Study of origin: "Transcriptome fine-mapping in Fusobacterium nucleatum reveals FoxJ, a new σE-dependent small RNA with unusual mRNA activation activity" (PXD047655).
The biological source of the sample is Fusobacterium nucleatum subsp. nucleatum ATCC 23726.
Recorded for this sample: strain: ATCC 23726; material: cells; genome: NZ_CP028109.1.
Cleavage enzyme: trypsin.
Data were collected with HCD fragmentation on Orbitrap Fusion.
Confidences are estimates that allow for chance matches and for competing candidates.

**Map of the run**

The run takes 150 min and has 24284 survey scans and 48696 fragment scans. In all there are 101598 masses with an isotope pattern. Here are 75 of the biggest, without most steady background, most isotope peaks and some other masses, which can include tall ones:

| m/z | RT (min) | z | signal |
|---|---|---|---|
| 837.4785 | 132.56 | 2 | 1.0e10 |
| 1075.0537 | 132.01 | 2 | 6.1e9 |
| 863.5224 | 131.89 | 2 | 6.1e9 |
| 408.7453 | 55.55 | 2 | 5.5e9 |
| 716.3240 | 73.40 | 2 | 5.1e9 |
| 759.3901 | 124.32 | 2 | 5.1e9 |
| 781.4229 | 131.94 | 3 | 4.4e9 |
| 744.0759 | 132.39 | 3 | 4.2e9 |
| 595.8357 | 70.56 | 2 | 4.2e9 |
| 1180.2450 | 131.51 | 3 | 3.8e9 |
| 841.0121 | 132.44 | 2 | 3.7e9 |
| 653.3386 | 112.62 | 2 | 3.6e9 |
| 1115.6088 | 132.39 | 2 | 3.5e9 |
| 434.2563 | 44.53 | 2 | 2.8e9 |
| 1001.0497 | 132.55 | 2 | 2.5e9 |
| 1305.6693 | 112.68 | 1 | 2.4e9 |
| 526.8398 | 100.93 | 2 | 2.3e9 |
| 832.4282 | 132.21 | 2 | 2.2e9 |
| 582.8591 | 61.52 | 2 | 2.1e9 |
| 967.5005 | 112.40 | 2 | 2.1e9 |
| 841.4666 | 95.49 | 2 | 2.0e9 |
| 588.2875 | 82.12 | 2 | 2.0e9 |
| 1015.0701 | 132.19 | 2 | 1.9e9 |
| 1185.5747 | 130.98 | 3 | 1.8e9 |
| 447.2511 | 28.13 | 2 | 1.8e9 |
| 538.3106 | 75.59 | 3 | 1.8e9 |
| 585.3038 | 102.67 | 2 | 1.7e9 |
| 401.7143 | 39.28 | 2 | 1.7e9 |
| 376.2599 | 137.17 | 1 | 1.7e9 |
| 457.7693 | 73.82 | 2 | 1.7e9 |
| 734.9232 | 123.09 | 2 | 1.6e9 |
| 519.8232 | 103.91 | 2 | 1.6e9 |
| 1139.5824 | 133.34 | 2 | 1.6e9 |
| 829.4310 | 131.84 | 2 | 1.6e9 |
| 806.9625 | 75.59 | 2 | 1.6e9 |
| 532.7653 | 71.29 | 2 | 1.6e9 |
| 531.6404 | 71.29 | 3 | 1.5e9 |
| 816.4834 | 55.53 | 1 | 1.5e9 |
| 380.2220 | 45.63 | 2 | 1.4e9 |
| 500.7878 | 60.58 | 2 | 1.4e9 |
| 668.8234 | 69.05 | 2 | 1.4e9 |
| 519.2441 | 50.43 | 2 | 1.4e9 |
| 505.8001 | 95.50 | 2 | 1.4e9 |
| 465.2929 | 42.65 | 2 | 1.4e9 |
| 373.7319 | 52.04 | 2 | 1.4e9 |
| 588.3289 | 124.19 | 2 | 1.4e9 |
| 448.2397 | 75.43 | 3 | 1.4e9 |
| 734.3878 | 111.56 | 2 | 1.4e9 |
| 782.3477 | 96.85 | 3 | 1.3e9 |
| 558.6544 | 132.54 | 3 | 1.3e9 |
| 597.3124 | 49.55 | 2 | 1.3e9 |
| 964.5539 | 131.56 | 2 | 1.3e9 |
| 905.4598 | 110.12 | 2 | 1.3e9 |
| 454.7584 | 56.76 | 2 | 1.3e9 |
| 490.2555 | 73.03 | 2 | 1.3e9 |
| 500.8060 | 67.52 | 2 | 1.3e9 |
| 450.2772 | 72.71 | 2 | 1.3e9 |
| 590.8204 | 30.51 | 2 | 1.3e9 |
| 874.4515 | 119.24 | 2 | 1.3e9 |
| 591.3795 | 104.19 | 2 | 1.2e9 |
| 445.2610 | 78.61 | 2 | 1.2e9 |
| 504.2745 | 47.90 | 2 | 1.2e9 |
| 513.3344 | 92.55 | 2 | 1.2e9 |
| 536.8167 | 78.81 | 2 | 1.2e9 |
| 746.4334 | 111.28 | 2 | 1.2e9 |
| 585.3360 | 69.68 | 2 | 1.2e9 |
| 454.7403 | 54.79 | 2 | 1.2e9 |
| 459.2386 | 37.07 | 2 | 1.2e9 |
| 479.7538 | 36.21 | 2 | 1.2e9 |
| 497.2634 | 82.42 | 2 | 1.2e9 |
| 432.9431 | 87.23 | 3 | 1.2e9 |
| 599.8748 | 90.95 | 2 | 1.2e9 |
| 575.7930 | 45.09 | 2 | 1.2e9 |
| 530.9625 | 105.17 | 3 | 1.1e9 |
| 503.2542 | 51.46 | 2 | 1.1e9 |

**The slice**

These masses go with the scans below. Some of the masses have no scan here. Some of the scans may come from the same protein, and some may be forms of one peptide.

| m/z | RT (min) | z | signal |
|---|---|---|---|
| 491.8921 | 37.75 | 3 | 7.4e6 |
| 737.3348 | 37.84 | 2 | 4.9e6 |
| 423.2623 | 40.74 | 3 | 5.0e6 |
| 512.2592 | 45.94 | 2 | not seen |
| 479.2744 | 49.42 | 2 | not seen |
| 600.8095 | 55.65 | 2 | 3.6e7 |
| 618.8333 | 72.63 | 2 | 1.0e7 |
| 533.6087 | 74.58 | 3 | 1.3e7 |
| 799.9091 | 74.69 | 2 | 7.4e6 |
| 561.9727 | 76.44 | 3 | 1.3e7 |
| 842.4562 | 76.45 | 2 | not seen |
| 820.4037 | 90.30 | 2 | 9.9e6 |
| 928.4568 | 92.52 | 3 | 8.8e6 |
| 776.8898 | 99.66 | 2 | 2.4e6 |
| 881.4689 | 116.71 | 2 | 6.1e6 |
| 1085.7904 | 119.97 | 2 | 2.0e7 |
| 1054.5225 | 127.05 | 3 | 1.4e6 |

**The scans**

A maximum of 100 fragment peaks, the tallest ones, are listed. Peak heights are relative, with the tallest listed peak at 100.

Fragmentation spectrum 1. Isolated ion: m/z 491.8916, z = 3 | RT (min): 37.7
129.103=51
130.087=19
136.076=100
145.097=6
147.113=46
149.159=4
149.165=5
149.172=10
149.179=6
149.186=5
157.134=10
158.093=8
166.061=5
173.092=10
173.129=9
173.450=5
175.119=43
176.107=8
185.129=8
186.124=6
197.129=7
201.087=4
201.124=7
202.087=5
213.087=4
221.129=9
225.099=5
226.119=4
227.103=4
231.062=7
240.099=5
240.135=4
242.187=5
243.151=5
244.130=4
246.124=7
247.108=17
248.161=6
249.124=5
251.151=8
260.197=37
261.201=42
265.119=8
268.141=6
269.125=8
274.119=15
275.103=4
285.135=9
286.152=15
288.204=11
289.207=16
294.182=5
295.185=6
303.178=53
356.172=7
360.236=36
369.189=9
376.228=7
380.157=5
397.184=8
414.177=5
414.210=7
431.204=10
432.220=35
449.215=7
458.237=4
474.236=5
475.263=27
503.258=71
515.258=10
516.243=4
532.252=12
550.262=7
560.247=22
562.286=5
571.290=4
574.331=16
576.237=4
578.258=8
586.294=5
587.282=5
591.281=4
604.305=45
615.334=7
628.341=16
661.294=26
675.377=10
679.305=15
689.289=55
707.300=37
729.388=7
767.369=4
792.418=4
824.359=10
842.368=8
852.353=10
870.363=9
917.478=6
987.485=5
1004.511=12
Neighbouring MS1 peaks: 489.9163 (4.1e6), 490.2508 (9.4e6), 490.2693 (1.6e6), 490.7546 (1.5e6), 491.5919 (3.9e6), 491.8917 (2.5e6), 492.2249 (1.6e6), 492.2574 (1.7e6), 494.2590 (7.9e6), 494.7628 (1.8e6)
Sequence: EYREEYTAEQR, 0.99
Protein: DUF4304 domain-containing protein (HMPREF0397_1691, D5REQ6)
Interpreted peaks: 136.08 is imm. Y; 503.26 is y4; 689.29 is b5-H2O; 303.18 is y2; 604.31 is y5; 175.12 is y1; 707.30 is b5; 432.22 is y3; 560.25 is b4-H2O; 286.15 is y2-NH3; 679.31 is a5; 852.35 is b6-H2O; 431.20 is b3-H2O; 173.09 is internal TA; 870.36 is b6; 578.26 is b4; 842.37 is a6; 158.09 is y1-NH3; 265.12 is a2; 550.26 is a4; 414.21 is y3-H2O; 449.22 is b3; 145.10 is internal TA-CO; 587.28 is y5-NH3; 586.29 is y5-H2O; 767.37 is y6; 201.09 is internal AE; 591.28 is y9^2; 275.10 is b2-H2O

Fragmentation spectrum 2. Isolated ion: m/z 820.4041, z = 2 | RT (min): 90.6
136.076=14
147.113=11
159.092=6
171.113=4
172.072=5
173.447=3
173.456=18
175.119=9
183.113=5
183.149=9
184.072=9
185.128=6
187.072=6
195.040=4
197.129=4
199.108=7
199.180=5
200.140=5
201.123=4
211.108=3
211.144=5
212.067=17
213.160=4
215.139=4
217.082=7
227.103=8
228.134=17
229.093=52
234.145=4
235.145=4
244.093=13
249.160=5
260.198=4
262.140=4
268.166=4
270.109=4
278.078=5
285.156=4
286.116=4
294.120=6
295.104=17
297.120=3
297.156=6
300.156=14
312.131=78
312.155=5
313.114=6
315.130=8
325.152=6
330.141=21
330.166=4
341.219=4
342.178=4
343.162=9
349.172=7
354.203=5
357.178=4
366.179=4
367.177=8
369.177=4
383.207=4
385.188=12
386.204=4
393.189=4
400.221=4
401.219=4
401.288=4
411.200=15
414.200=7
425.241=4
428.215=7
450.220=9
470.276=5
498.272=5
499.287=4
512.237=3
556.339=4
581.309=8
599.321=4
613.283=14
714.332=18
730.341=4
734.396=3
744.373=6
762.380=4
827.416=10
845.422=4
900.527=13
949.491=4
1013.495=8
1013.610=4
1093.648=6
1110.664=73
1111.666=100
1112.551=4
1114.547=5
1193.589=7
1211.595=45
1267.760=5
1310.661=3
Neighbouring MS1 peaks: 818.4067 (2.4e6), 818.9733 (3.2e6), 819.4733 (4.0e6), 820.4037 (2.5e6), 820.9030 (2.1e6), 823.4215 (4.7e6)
Sequence: NNTVPTWLTYTSDK, 0.99
Protein: tRNA uridine 5-carboxymethylaminomethyl modification enzyme MnmG 1 (mnmG1, Q8RHA1)
Interpreted peaks: 312.13 is b3-H2O; 229.09 is b2; 1211.60 is y10; 330.14 is b3; 714.33 is y6; 212.07 is b2-NH3; 411.20 is b4-H2O; 613.28 is y5; 136.08 is imm. Y; 385.19 is internal PTW; 147.11 is y1; 827.42 is y7; 450.22 is y4; 1013.50 is y8; 367.18 is internal PTW-H2O; 349.17 is y3; 1193.59 is y10-H2O; 159.09 is imm. W; 313.11 is b3-NH3; 498.27 is internal PTWL; 1114.55 is y9; 401.22 is internal TWL; 599.32 is internal PTWLT; 762.38 is internal PTWLTY; 383.21 is internal TWL-H2O; 262.14 is y2; 1310.66 is y11

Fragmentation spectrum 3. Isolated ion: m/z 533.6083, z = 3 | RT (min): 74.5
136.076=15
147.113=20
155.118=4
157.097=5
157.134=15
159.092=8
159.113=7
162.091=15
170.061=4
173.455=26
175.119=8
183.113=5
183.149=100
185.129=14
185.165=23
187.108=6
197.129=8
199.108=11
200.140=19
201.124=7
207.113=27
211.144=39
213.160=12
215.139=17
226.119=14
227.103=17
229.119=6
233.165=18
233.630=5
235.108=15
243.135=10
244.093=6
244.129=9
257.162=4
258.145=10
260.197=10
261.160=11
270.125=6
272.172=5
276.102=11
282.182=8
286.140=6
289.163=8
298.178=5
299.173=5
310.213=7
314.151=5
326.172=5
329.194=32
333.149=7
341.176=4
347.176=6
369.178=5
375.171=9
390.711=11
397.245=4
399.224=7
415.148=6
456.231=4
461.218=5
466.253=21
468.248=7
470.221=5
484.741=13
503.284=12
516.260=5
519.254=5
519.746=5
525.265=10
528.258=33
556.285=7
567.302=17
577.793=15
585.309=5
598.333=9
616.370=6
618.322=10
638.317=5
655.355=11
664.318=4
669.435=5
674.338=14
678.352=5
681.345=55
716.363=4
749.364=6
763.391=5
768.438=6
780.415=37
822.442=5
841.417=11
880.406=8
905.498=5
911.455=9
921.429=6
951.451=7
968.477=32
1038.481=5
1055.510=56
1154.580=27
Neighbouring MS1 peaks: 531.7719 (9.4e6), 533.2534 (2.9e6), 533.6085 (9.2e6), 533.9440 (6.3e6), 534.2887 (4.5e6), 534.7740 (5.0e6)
Sequence: FSPIVSGMVNTHGPR, 0.99
Protein: tRNA uridine 5-carboxymethylaminomethyl modification enzyme MnmG 1 (mnmG1, Q8RHA1)
Interpreted peaks: 1055.51 is y10; 681.35 is y6; 780.42 is y7; 528.26 is y10^2; 968.48 is y9; 329.19 is y3; 207.11 is a2; 1154.58 is y11; 466.25 is y4; 567.30 is y5; 235.11 is b2; 577.79 is y11^2; 226.12 is internal VSG-H2O; 484.74 is y9^2; 390.71 is y7^2; 276.10 is internal SGM; 244.13 is internal VSG; 375.17 is internal VSGM; 911.46 is y8; 175.12 is y1; 310.21 is internal PIV; 951.45 is y9-NH3; 585.31 is internal PIVSGM; 519.25 is y10-H2O^2; 519.75 is y10-NH3^2; 1038.48 is y10-NH3; 233.63 is y4^2; 763.39 is y7-NH3; 272.17 is y2; 298.18 is internal SPI; 314.15 is b3-H2O; 341.18 is y6^2; 456.23 is y8^2; 397.25 is internal SPIV

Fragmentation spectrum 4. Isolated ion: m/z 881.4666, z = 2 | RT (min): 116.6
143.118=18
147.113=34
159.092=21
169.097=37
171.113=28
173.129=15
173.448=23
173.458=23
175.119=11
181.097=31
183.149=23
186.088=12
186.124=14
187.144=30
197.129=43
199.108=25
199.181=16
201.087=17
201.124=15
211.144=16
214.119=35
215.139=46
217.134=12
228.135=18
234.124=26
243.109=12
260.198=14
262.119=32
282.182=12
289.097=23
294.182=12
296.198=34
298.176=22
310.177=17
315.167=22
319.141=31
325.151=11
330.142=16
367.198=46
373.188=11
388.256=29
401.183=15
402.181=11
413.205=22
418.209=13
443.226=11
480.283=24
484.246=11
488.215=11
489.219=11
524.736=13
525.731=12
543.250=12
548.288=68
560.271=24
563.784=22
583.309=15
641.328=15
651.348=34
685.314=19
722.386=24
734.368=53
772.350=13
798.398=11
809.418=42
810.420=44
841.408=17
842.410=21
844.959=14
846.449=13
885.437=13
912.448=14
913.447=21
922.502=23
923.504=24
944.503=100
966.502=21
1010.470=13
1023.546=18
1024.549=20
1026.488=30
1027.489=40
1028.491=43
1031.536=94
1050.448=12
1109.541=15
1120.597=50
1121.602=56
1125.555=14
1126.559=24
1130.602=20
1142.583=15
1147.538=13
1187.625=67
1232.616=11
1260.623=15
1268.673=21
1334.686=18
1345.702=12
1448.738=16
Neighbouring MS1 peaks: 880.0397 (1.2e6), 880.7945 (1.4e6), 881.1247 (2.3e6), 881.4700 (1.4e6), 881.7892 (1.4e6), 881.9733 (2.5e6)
Sequence: LTVNFGVSPLWC(cam)GALK, 0.90
Protein: DUF4304 domain-containing protein (HMPREF0397_1691, D5REQ6)
Interpreted peaks: 944.50 is y8; 1031.54 is y9; 548.29 is y5; 1187.63 is y11; 734.37 is y6; 215.14 is b2; 197.13 is b2-H2O; 147.11 is y1; 296.20 is b3-H2O; 319.14 is internal NFG; 187.14 is a2; 388.26 is y4; 289.10 is internal C(cam)GA; 298.18 is internal SPL; 315.17 is internal TVN; 159.09 is imm. W; 1130.60 is y10; 685.31 is internal PLWC(cam)GA; 1334.69 is y12; 1448.74 is y13; 260.20 is y2; 418.21 is internal VNFG; 402.18 is internal C(cam)GAL

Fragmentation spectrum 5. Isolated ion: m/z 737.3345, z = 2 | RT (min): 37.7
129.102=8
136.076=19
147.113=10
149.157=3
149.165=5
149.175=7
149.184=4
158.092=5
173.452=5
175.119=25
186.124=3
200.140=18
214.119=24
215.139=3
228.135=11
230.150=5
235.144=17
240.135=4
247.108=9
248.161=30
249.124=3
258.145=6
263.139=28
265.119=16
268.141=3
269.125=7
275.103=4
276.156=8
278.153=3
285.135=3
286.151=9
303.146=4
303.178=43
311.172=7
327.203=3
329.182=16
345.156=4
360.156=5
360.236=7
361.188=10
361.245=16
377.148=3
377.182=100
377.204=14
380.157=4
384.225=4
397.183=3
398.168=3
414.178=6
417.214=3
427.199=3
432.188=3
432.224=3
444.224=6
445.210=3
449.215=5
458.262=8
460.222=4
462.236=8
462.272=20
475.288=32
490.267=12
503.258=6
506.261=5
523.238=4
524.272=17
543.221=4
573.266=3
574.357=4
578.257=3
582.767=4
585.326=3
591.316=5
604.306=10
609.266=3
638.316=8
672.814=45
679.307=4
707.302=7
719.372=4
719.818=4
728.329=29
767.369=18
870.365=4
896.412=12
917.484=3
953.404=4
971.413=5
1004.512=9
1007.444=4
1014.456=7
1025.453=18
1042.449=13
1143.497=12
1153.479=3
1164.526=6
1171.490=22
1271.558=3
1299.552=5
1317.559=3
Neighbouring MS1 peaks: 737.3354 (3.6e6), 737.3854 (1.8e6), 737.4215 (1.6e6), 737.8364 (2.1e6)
Same neutral mass as scan 1, in a different charge state and at about the same time. Shared peaks include that scan's b5, b6, y1, y2, y3, y4, y5 and y6.
Sequence: EYREEYTAEQR, 0.99
Protein: DUF4304 domain-containing protein (HMPREF0397_1691, D5REQ6)
Interpreted peaks: 672.81 is y10^2; 303.18 is y2; 728.33 is p-H2O^2; 175.12 is y1; 1171.49 is b9; 136.08 is imm. Y; 767.37 is y6; 1025.45 is y8; 265.12 is a2; 1042.45 is b8; 1143.50 is a9; 896.41 is y7; 604.31 is y5; 286.15 is y2-NH3; 707.30 is b5; 1014.46 is a8; 1164.53 is y9-NH3; 503.26 is y4; 449.22 is b3; 158.09 is y1-NH3; 971.41 is b7; 1299.55 is b10; 582.77 is y9-NH3^2; 275.10 is b2-H2O; 953.40 is b7-H2O; 870.37 is b6; 679.31 is a5; 1007.44 is y8-H2O; 1271.56 is a10; 1153.48 is b9-H2O; 578.26 is b4; 432.22 is y3; 432.19 is b3-NH3

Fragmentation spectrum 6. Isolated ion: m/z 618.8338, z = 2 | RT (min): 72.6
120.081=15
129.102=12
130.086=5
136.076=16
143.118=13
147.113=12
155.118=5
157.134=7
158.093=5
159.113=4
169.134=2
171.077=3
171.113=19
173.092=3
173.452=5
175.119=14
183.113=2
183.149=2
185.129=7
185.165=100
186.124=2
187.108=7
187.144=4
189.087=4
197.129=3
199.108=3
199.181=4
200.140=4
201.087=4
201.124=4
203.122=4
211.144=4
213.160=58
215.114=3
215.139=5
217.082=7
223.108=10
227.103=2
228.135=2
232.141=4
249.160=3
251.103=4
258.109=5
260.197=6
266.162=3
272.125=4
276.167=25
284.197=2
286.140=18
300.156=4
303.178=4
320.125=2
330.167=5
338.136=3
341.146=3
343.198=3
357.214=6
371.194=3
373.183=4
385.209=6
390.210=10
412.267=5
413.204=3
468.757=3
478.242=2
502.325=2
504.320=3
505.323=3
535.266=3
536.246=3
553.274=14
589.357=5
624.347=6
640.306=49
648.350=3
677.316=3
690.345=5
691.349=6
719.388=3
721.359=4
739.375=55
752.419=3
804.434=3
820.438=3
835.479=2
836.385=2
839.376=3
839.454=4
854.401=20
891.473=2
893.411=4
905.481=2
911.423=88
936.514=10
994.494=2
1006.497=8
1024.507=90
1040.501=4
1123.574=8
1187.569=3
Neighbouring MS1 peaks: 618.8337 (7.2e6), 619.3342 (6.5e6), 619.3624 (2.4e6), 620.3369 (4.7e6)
Sequence: IVIGDVSYSAGR, 0.99
Protein: tRNA uridine 5-carboxymethylaminomethyl modification enzyme MnmG 1 (mnmG1, Q8RHA1)
Interpreted peaks: 185.17 is a2; 1024.51 is y10; 911.42 is y9; 213.16 is b2; 739.38 is y7; 640.31 is y6; 854.40 is y8; 171.11 is internal IG; 286.14 is internal IGD; 136.08 is imm. Y; 175.12 is y1; 553.27 is y5; 143.12 is internal IG-CO; 390.21 is y4; 223.11 is internal SY-CO; 1123.57 is y11; 1006.50 is y10-H2O; 187.11 is internal VS; 158.09 is y1-NH3; 232.14 is y2; 893.41 is y9-H2O; 251.10 is internal SY; 373.18 is y4-NH3; 159.11 is internal VS-CO; 721.36 is y7-H2O; 303.18 is y3; 272.13 is internal GDV; 338.14 is internal SYS; 215.11 is y2-NH3; 535.27 is y5-H2O; 536.25 is y5-NH3; 836.39 is y8-H2O; 320.13 is internal SYS-H2O
Likely co-fragmented peptide: IAAEGLIFDEATPDHKK/3 at m/z 618.99, with 147.11 is y1; 185.13 is b2; 385.21 is b4; 412.27 is y3; 624.35 is y5; 1040.50 is y9; 1187.57 is y10

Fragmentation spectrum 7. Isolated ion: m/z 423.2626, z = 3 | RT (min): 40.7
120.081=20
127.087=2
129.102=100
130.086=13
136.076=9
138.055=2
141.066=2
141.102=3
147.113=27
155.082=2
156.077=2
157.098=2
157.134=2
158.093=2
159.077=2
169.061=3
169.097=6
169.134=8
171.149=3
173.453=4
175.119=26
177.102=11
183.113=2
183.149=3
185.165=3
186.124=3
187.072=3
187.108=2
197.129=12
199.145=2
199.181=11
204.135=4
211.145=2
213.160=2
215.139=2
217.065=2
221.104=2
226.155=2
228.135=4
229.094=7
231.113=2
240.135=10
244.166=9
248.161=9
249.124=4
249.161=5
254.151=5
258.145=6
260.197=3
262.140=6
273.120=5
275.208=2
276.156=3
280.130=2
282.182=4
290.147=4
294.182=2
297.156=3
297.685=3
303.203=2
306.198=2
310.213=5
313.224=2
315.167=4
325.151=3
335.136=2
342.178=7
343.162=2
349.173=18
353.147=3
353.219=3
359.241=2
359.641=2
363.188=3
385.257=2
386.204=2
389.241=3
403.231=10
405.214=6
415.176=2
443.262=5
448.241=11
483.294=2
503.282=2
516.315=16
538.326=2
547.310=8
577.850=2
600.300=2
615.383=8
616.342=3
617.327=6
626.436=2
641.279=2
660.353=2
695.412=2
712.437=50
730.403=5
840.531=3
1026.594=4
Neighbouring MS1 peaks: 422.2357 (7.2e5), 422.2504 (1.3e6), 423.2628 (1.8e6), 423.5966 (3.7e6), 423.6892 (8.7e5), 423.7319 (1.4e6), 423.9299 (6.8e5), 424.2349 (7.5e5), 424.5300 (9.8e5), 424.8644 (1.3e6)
Sequence: IKGEKPVIIDR, 0.99
Protein: tRNA uridine 5-carboxymethylaminomethyl modification enzyme MnmG 1 (mnmG1, Q8RHA1)
Interpreted peaks: 712.44 is y6; 175.12 is y1; 516.32 is y4; 403.23 is y3; 615.38 is y5; 443.26 is internal KGEK; 310.21 is internal PVI; 273.12 is y2-NH3; 282.18 is b3-NH3; 290.15 is y2; 315.17 is internal KGE; 1026.59 is y9; 297.16 is internal KGE-H2O; 840.53 is y7; 141.10 is b3-H2O^2; 386.20 is y3-NH3; 158.09 is y1-NH3; 695.41 is y6-NH3; 577.85 is y10^2; 538.33 is internal PVIID

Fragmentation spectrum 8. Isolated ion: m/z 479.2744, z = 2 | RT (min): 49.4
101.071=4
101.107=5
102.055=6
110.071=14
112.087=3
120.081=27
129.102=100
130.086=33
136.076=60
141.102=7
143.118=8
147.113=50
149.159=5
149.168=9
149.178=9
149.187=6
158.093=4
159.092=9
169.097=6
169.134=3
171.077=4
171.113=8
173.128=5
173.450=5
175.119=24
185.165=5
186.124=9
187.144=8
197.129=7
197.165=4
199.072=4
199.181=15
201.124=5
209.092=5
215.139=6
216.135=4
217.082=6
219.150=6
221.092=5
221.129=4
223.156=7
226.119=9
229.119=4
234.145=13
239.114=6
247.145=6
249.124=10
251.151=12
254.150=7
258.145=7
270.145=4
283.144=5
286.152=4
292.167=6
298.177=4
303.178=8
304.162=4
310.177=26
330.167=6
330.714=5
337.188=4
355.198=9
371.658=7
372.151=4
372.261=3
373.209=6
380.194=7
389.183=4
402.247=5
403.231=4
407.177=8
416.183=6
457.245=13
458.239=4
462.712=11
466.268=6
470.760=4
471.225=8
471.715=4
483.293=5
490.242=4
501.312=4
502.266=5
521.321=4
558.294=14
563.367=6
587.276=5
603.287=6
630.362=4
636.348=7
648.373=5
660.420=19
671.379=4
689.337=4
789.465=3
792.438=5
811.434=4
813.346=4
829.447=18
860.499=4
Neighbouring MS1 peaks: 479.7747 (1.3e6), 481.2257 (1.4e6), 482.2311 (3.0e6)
Sequence: KGTITFYK, 0.99
Protein: DUF4304 domain-containing protein (HMPREF0397_1691, D5REQ6)
Interpreted peaks: 129.10 is y1-H2O; 136.08 is imm. Y; 147.11 is y1; 130.09 is y1-NH3; 120.08 is imm. F; 310.18 is y2; 829.45 is y7; 558.29 is y4; 457.25 is y3; 186.12 is b2; 169.10 is b2-NH3; 292.17 is y2-H2O; 373.21 is internal GTIT; 101.11 is a1; 648.37 is b6; 483.29 is b5-H2O; 630.36 is b6-H2O; 270.15 is b3-NH3; 811.43 is b7; 671.38 is y5; 470.76 is p-NH3^2

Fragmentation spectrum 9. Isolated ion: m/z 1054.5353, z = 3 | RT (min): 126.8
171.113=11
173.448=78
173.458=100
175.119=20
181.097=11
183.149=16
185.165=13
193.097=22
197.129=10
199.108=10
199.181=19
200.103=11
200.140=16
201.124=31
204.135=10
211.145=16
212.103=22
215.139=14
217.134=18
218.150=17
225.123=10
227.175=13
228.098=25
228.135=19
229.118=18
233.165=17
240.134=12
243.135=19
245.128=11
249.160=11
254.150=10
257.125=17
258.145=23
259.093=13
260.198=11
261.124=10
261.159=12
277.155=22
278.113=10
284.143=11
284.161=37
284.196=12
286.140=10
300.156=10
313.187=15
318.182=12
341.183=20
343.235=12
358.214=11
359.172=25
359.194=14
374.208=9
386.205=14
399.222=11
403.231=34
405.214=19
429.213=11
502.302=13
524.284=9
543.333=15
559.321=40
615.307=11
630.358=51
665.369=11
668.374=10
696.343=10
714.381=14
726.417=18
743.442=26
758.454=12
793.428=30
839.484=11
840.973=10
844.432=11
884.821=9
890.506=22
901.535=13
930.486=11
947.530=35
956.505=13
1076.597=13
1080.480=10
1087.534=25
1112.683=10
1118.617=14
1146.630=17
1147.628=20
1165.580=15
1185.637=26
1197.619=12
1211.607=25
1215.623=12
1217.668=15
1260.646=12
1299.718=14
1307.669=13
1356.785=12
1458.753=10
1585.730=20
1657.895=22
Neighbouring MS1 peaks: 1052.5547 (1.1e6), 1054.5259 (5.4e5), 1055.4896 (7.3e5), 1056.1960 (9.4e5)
Sequence: ISGLFFAGQINGTSGYEEAAAQGFIAGVNAAK with an M+2 precursor, 0.60; ISGLFFAGQIN(deam)GTSGYEEAAAQGFIAGVNAAK with an M+1 precursor, 0.30
The 1 Da shift has two readings: isotope or deamidation.
Protein: tRNA uridine 5-carboxymethylaminomethyl modification enzyme MnmG 1 (mnmG1, Q8RHA1)
Interpreted peaks for the leading candidate: 630.36 is y7; 559.32 is y6; 947.53 is y10; 403.23 is y4; 201.12 is b2; 793.43 is b8; 743.44 is y8; 258.15 is b3; 890.51 is y9; 1147.63 is y12 iso1; 405.21 is internal SGLF; 228.14 is internal AGV; 726.42 is y8-NH3; 257.13 is internal AGQ; 218.15 is y2; 1146.63 is y12; 200.14 is y2-H2O; 1217.67 is y13; 386.21 is y4-NH3; 502.30 is y5; 240.13 is b3-H2O; 318.18 is internal GLF; 665.37 is b6

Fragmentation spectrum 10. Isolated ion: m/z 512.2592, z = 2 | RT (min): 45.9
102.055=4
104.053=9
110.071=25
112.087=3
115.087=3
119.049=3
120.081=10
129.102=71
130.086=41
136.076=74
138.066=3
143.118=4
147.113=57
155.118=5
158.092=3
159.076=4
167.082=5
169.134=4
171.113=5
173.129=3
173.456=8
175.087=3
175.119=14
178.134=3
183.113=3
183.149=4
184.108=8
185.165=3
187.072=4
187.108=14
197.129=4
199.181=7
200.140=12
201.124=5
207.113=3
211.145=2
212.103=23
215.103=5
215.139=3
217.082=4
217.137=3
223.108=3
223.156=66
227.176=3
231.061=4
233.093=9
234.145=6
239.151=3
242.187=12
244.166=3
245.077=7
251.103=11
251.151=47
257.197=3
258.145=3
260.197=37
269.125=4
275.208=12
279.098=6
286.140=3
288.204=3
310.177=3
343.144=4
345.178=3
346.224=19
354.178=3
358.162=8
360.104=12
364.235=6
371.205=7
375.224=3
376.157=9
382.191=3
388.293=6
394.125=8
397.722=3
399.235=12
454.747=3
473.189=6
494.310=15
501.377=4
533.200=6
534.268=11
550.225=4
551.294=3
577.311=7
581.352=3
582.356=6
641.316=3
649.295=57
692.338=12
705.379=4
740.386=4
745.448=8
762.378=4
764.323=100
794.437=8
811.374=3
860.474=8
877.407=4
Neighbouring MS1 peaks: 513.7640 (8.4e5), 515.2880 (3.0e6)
Sequence: DVRYDDLK, 0.99
Protein: a variant or close relative of tRNA uridine 5-carboxymethylaminomethyl modification enzyme MnmG 1 (mnmG1, Q8RHA1)
Interpreted peaks: 764.32 is b6; 136.08 is imm. Y; 129.10 is y1-H2O; 147.11 is y1; 649.30 is b5; 130.09 is y1-NH3; 260.20 is y2; 187.11 is a2; 242.19 is y2-H2O; 534.27 is b4; 394.13 is internal YDD; 371.21 is b3; 215.10 is b2; 550.23 is internal RYDD; 877.41 is b7; 375.22 is y3; 354.18 is b3-NH3; 454.75 is y7^2; 112.09 is imm. R-NH3

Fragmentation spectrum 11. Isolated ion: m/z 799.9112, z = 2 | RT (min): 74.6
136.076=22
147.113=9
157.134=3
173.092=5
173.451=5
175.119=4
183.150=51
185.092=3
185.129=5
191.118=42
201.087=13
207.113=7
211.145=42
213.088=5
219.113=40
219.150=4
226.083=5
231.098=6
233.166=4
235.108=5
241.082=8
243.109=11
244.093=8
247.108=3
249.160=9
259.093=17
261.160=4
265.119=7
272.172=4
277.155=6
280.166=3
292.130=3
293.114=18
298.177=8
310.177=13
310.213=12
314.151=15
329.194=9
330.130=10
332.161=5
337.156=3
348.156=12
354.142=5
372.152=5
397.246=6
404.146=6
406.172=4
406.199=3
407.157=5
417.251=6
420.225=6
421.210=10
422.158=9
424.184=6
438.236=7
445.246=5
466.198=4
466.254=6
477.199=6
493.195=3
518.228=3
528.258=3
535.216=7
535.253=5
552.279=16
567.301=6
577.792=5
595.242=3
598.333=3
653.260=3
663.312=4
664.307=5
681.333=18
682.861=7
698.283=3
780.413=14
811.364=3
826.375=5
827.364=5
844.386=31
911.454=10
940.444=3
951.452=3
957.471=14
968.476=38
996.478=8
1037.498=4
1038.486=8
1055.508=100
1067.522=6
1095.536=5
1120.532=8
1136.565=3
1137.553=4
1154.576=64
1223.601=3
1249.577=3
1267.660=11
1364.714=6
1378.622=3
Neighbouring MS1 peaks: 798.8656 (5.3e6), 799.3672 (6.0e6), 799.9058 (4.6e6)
The same neutral mass as scan 3, at another charge and at about the same time. The peaks in common include that scan's y5, y7, y8, y9, y10, y10^2, y11 and y11^2.
Sequence: FSPIVSGMVNTHGPR, 0.99
Protein: tRNA uridine 5-carboxymethylaminomethyl modification enzyme MnmG 1 (mnmG1, Q8RHA1)
Interpreted peaks: 1055.51 is y10; 1154.58 is y11; 968.48 is y9; 314.15 is b3-H2O; 780.41 is y7; 310.21 is internal PIV; 1267.66 is y12; 911.45 is y8; 329.19 is y3; 298.18 is internal SPI; 1038.49 is y10-NH3; 207.11 is a2; 682.86 is y13^2; 417.25 is a4; 466.25 is y4; 1364.71 is y13; 397.25 is internal SPIV; 567.30 is y5; 577.79 is y11^2; 235.11 is b2; 445.25 is b4; 332.16 is b3; 175.12 is y1; 1137.55 is y11-NH3; 1037.50 is y10-H2O; 272.17 is y2; 528.26 is y10^2; 280.17 is internal SPI-H2O; 951.45 is y9-NH3; 1136.57 is y11-H2O
Likely co-fragmented peptide: FAEEYIYENQYK/2 at m/z 798.86, with 147.11 is y1; 219.11 is b2; 310.18 is y2; 348.16 is b3; 438.24 is y3; 477.20 is b4; 552.28 is y4; 844.39 is y6; 957.47 is y7; 1120.53 is y8; 1249.58 is y9; 1378.62 is y10

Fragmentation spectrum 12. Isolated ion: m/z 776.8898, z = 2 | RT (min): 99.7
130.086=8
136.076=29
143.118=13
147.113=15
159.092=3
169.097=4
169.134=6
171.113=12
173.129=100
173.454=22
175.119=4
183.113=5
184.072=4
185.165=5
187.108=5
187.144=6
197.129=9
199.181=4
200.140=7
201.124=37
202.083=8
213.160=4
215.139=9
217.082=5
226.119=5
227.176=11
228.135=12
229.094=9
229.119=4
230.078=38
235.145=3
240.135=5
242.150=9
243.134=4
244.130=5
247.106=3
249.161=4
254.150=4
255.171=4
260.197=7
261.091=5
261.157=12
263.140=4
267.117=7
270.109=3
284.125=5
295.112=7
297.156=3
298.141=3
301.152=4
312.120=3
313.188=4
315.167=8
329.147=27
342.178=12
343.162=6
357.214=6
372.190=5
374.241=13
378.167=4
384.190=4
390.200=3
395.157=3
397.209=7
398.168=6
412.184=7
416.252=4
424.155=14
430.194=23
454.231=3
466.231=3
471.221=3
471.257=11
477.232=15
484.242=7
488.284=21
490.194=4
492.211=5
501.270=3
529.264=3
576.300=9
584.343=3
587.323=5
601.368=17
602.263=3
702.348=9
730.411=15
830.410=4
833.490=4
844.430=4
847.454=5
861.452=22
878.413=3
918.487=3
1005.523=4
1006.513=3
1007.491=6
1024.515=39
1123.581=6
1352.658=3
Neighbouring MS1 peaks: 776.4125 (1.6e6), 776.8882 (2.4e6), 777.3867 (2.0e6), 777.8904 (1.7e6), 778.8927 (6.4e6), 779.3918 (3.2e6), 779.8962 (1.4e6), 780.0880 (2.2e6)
Sequence: SINDVYMEINNLK, 0.99
Protein: tRNA uridine 5-carboxymethylaminomethyl modification enzyme MnmG 1 (mnmG1, Q8RHA1)
Interpreted peaks: 173.13 is a2; 1024.52 is y8; 230.08 is internal ND; 201.12 is b2; 136.08 is imm. Y; 329.15 is internal NDV; 430.19 is b4; 861.45 is y7; 488.28 is y4; 601.37 is y5; 147.11 is y1; 730.41 is y6; 424.16 is internal YME; 374.24 is y3; 228.14 is internal IN; 342.18 is internal INN; 471.26 is y4-NH3; 215.14 is internal EI-CO; 229.09 is internal NN; 202.08 is internal ND-CO; 315.17 is b3; 130.09 is y1-NH3; 295.11 is internal YM; 412.18 is b4-H2O; 260.20 is y2; 267.12 is internal YM-CO; 200.14 is internal IN-CO; 1123.58 is y9; 343.16 is internal IND; 1007.49 is y8-NH3; 357.21 is y3-NH3; 261.09 is internal ME; 492.21 is internal NDVY; 183.11 is b2-H2O; 263.14 is internal VY; 243.13 is internal EI; 378.17 is internal DVY; 844.43 is y7-NH3; 235.15 is internal VY-CO; 1352.66 is y11; 501.27 is a5; 297.16 is b3-H2O; 584.34 is y5-NH3; 529.26 is b5; 1006.51 is y8-H2O; 471.22 is internal EINN; 298.14 is b3-NH3

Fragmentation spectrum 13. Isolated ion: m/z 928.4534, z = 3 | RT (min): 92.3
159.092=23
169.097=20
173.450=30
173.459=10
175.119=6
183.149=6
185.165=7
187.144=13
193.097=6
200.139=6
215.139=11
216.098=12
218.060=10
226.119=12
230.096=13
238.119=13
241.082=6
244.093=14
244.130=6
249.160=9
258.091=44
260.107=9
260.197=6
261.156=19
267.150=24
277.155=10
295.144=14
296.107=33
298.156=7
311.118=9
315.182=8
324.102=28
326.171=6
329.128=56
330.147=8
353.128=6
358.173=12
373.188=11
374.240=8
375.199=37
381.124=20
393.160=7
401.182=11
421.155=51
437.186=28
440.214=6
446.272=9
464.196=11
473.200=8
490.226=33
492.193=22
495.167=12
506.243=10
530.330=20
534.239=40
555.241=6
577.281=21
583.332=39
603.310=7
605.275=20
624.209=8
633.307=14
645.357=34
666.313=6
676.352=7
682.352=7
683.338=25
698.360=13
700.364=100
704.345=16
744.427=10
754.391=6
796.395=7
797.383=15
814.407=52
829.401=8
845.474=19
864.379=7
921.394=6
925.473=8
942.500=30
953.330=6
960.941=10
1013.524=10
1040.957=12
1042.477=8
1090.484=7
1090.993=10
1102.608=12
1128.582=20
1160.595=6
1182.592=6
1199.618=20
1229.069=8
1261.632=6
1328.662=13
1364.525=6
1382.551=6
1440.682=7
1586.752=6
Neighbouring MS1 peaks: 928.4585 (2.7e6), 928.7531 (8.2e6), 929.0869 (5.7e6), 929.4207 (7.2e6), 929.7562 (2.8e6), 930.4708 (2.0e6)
Sequence: unknown
A peptide near this m/z would explain some peaks: APC(cam)YLVC(cam)GYNEEEAWKNPLDNNK/3 at m/z 928.75, with 169.10 is b2; 261.16 is y2; 329.13 is b3; 375.20 is y3; 490.23 is y4; 492.19 is b4; 603.31 is y5; 605.28 is b5; 700.36 is y6; 704.35 is b6; 814.41 is y7; 864.38 is b7; 921.39 is b8; 942.50 is y8; 1128.58 is y9; 1199.62 is y10; 1328.66 is y11; 1586.75 is y13

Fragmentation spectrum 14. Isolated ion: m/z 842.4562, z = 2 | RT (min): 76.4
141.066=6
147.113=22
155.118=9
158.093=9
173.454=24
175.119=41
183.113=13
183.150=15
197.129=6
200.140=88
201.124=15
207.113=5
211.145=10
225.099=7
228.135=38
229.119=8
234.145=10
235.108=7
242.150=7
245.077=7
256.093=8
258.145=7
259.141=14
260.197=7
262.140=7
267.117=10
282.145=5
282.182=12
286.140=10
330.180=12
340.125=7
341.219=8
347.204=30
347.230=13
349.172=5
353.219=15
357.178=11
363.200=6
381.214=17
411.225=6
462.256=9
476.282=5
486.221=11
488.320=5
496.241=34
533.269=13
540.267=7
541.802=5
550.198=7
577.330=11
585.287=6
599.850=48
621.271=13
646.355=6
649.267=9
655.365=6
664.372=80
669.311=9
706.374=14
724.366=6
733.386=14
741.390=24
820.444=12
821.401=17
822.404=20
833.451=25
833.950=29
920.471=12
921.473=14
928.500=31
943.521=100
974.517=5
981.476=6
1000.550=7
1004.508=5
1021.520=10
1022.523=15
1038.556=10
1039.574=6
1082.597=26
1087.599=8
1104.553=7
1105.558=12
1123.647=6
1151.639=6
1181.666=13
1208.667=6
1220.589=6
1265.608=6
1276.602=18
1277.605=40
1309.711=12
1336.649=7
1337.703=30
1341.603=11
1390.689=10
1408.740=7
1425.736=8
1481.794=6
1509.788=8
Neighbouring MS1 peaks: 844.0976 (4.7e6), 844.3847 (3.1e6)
Sequence: AGLDEVRPLSIGEATR, 0.99
Protein: tRNA uridine 5-carboxymethylaminomethyl modification enzyme MnmG 1 (mnmG1, Q8RHA1)
Interpreted peaks: 943.52 is y9; 664.37 is y12^2; 599.85 is y11^2; 175.12 is y1; 1337.70 is b13; 347.20 is y3; 833.95 is p-NH3^2; 1082.60 is y10-NH3; 833.45 is p-H2O^2; 741.39 is b7; 201.12 is internal LS; 183.15 is internal PL-CO; 259.14 is y2-NH3; 733.39 is y7; 1181.67 is y11-NH3; 183.11 is internal LS-H2O; 533.27 is y5; 1309.71 is a13; 330.18 is y3-NH3; 486.22 is b5; 357.18 is b4; 211.15 is internal PL; 286.14 is internal GLD; 1038.56 is b10; 158.09 is y1-NH3; 1509.79 is b15; 1425.74 is y13-NH3; 229.12 is internal LD; 245.08 is internal DE; 242.15 is b3; 258.15 is internal SIG; 1408.74 is b14; 646.36 is y6; 1151.64 is b11; 1123.65 is a11; 655.37 is y12-H2O^2; 1208.67 is b12; 585.29 is b6; 1481.79 is a15; 724.37 is b7-NH3; 541.80 is y10-NH3^2

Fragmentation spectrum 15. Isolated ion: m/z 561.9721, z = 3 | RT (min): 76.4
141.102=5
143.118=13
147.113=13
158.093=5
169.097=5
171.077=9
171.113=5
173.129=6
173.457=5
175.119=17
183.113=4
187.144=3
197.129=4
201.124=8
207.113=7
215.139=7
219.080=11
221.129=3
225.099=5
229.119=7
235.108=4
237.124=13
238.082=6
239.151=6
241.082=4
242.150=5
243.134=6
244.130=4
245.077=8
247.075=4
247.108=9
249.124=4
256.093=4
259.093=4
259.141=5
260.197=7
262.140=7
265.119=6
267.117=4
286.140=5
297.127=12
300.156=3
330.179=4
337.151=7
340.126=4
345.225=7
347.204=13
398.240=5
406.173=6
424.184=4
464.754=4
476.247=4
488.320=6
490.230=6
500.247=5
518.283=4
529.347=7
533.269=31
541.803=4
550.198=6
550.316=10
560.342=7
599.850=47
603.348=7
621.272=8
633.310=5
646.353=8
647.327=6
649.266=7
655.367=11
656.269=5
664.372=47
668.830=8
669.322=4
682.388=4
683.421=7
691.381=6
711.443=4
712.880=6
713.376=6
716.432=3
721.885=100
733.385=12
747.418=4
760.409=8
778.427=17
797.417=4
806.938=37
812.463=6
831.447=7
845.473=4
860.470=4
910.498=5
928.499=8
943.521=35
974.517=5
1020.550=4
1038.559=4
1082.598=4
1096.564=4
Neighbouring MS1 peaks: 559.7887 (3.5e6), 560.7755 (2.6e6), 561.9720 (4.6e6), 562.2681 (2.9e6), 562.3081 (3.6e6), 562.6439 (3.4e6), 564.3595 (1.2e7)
The same neutral mass as scan 14, in a different charge state and at about the same time. Shared peaks include that scan's y1, y3, y5, y6, y7, y9, y11^2 and y12^2.
Sequence: AGLDEVRPLSIGEATR, 0.99
Protein: tRNA uridine 5-carboxymethylaminomethyl modification enzyme MnmG 1 (mnmG1, Q8RHA1)
Interpreted peaks: 721.89 is y13^2; 599.85 is y11^2; 664.37 is y12^2; 806.94 is y15^2; 943.52 is y9; 533.27 is y5; 175.12 is y1; 778.43 is y14^2; 347.20 is y3; 143.12 is internal GL-CO; 733.39 is y7; 655.37 is y12-H2O^2; 550.32 is y10^2; 646.35 is y6; 245.08 is internal DE; 201.12 is internal LS; 229.12 is internal LD; 173.13 is internal LS-CO; 713.38 is y13-NH3^2; 712.88 is y13-H2O^2; 500.25 is internal DEVR; 171.11 is internal GL; 158.09 is y1-NH3; 286.14 is internal GLD; 242.15 is b3; 259.14 is y2-NH3; 183.11 is internal LS-H2O; 476.25 is y4; 1020.55 is b10-H2O; 541.80 is y10-NH3^2; 1038.56 is b10; 330.18 is y3-NH3; 1082.60 is y10-NH3; 300.16 is internal IGE

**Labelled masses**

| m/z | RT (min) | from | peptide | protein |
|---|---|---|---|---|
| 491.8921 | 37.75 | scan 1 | EYREEYTAEQR | DUF4304 domain-containing protein (D5REQ6) |
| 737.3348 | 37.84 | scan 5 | EYREEYTAEQR | DUF4304 domain-containing protein (D5REQ6) |
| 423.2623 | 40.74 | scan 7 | IKGEKPVIIDR | mnmG1 |
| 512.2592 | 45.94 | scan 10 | DVRYDDLK | a variant or close relative of mnmG1 |
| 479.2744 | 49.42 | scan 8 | KGTITFYK | DUF4304 domain-containing protein (D5REQ6) |
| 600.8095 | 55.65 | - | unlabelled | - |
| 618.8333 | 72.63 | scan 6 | IVIGDVSYSAGR | mnmG1 |
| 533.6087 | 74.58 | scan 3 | FSPIVSGMVNTHGPR | mnmG1 |
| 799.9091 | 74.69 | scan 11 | FSPIVSGMVNTHGPR | mnmG1 |
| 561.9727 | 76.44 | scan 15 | AGLDEVRPLSIGEATR | mnmG1 |
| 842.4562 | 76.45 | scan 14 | AGLDEVRPLSIGEATR | mnmG1 |
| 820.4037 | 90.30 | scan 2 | NNTVPTWLTYTSDK | mnmG1 |
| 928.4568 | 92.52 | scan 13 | unlabelled | - |
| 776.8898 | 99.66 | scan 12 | SINDVYMEINNLK | mnmG1 |
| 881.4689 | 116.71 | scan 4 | LTVNFGVSPLWC(cam)GALK | DUF4304 domain-containing protein (D5REQ6) |
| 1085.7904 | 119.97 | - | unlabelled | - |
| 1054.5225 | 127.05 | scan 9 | ISGLFFAGQINGTSGYEEAAAQGFIAGVNAAK with an M+2 precursor (uncertain) | mnmG1 |

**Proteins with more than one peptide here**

- Scans 1, 4, 5 and 8: 3 peptides of DUF4304 domain-containing protein (HMPREF0397_1691, D5REQ6). These scans cover residues 33-40, 59-74 and 175-185 of its 235 residues.
- Scans 2, 3, 6, 7, 9, 10, 11, 12, 14 and 15: 8 peptides of tRNA uridine 5-carboxymethylaminomethyl modification enzyme MnmG 1 (mnmG1, Q8RHA1) or of its close relatives.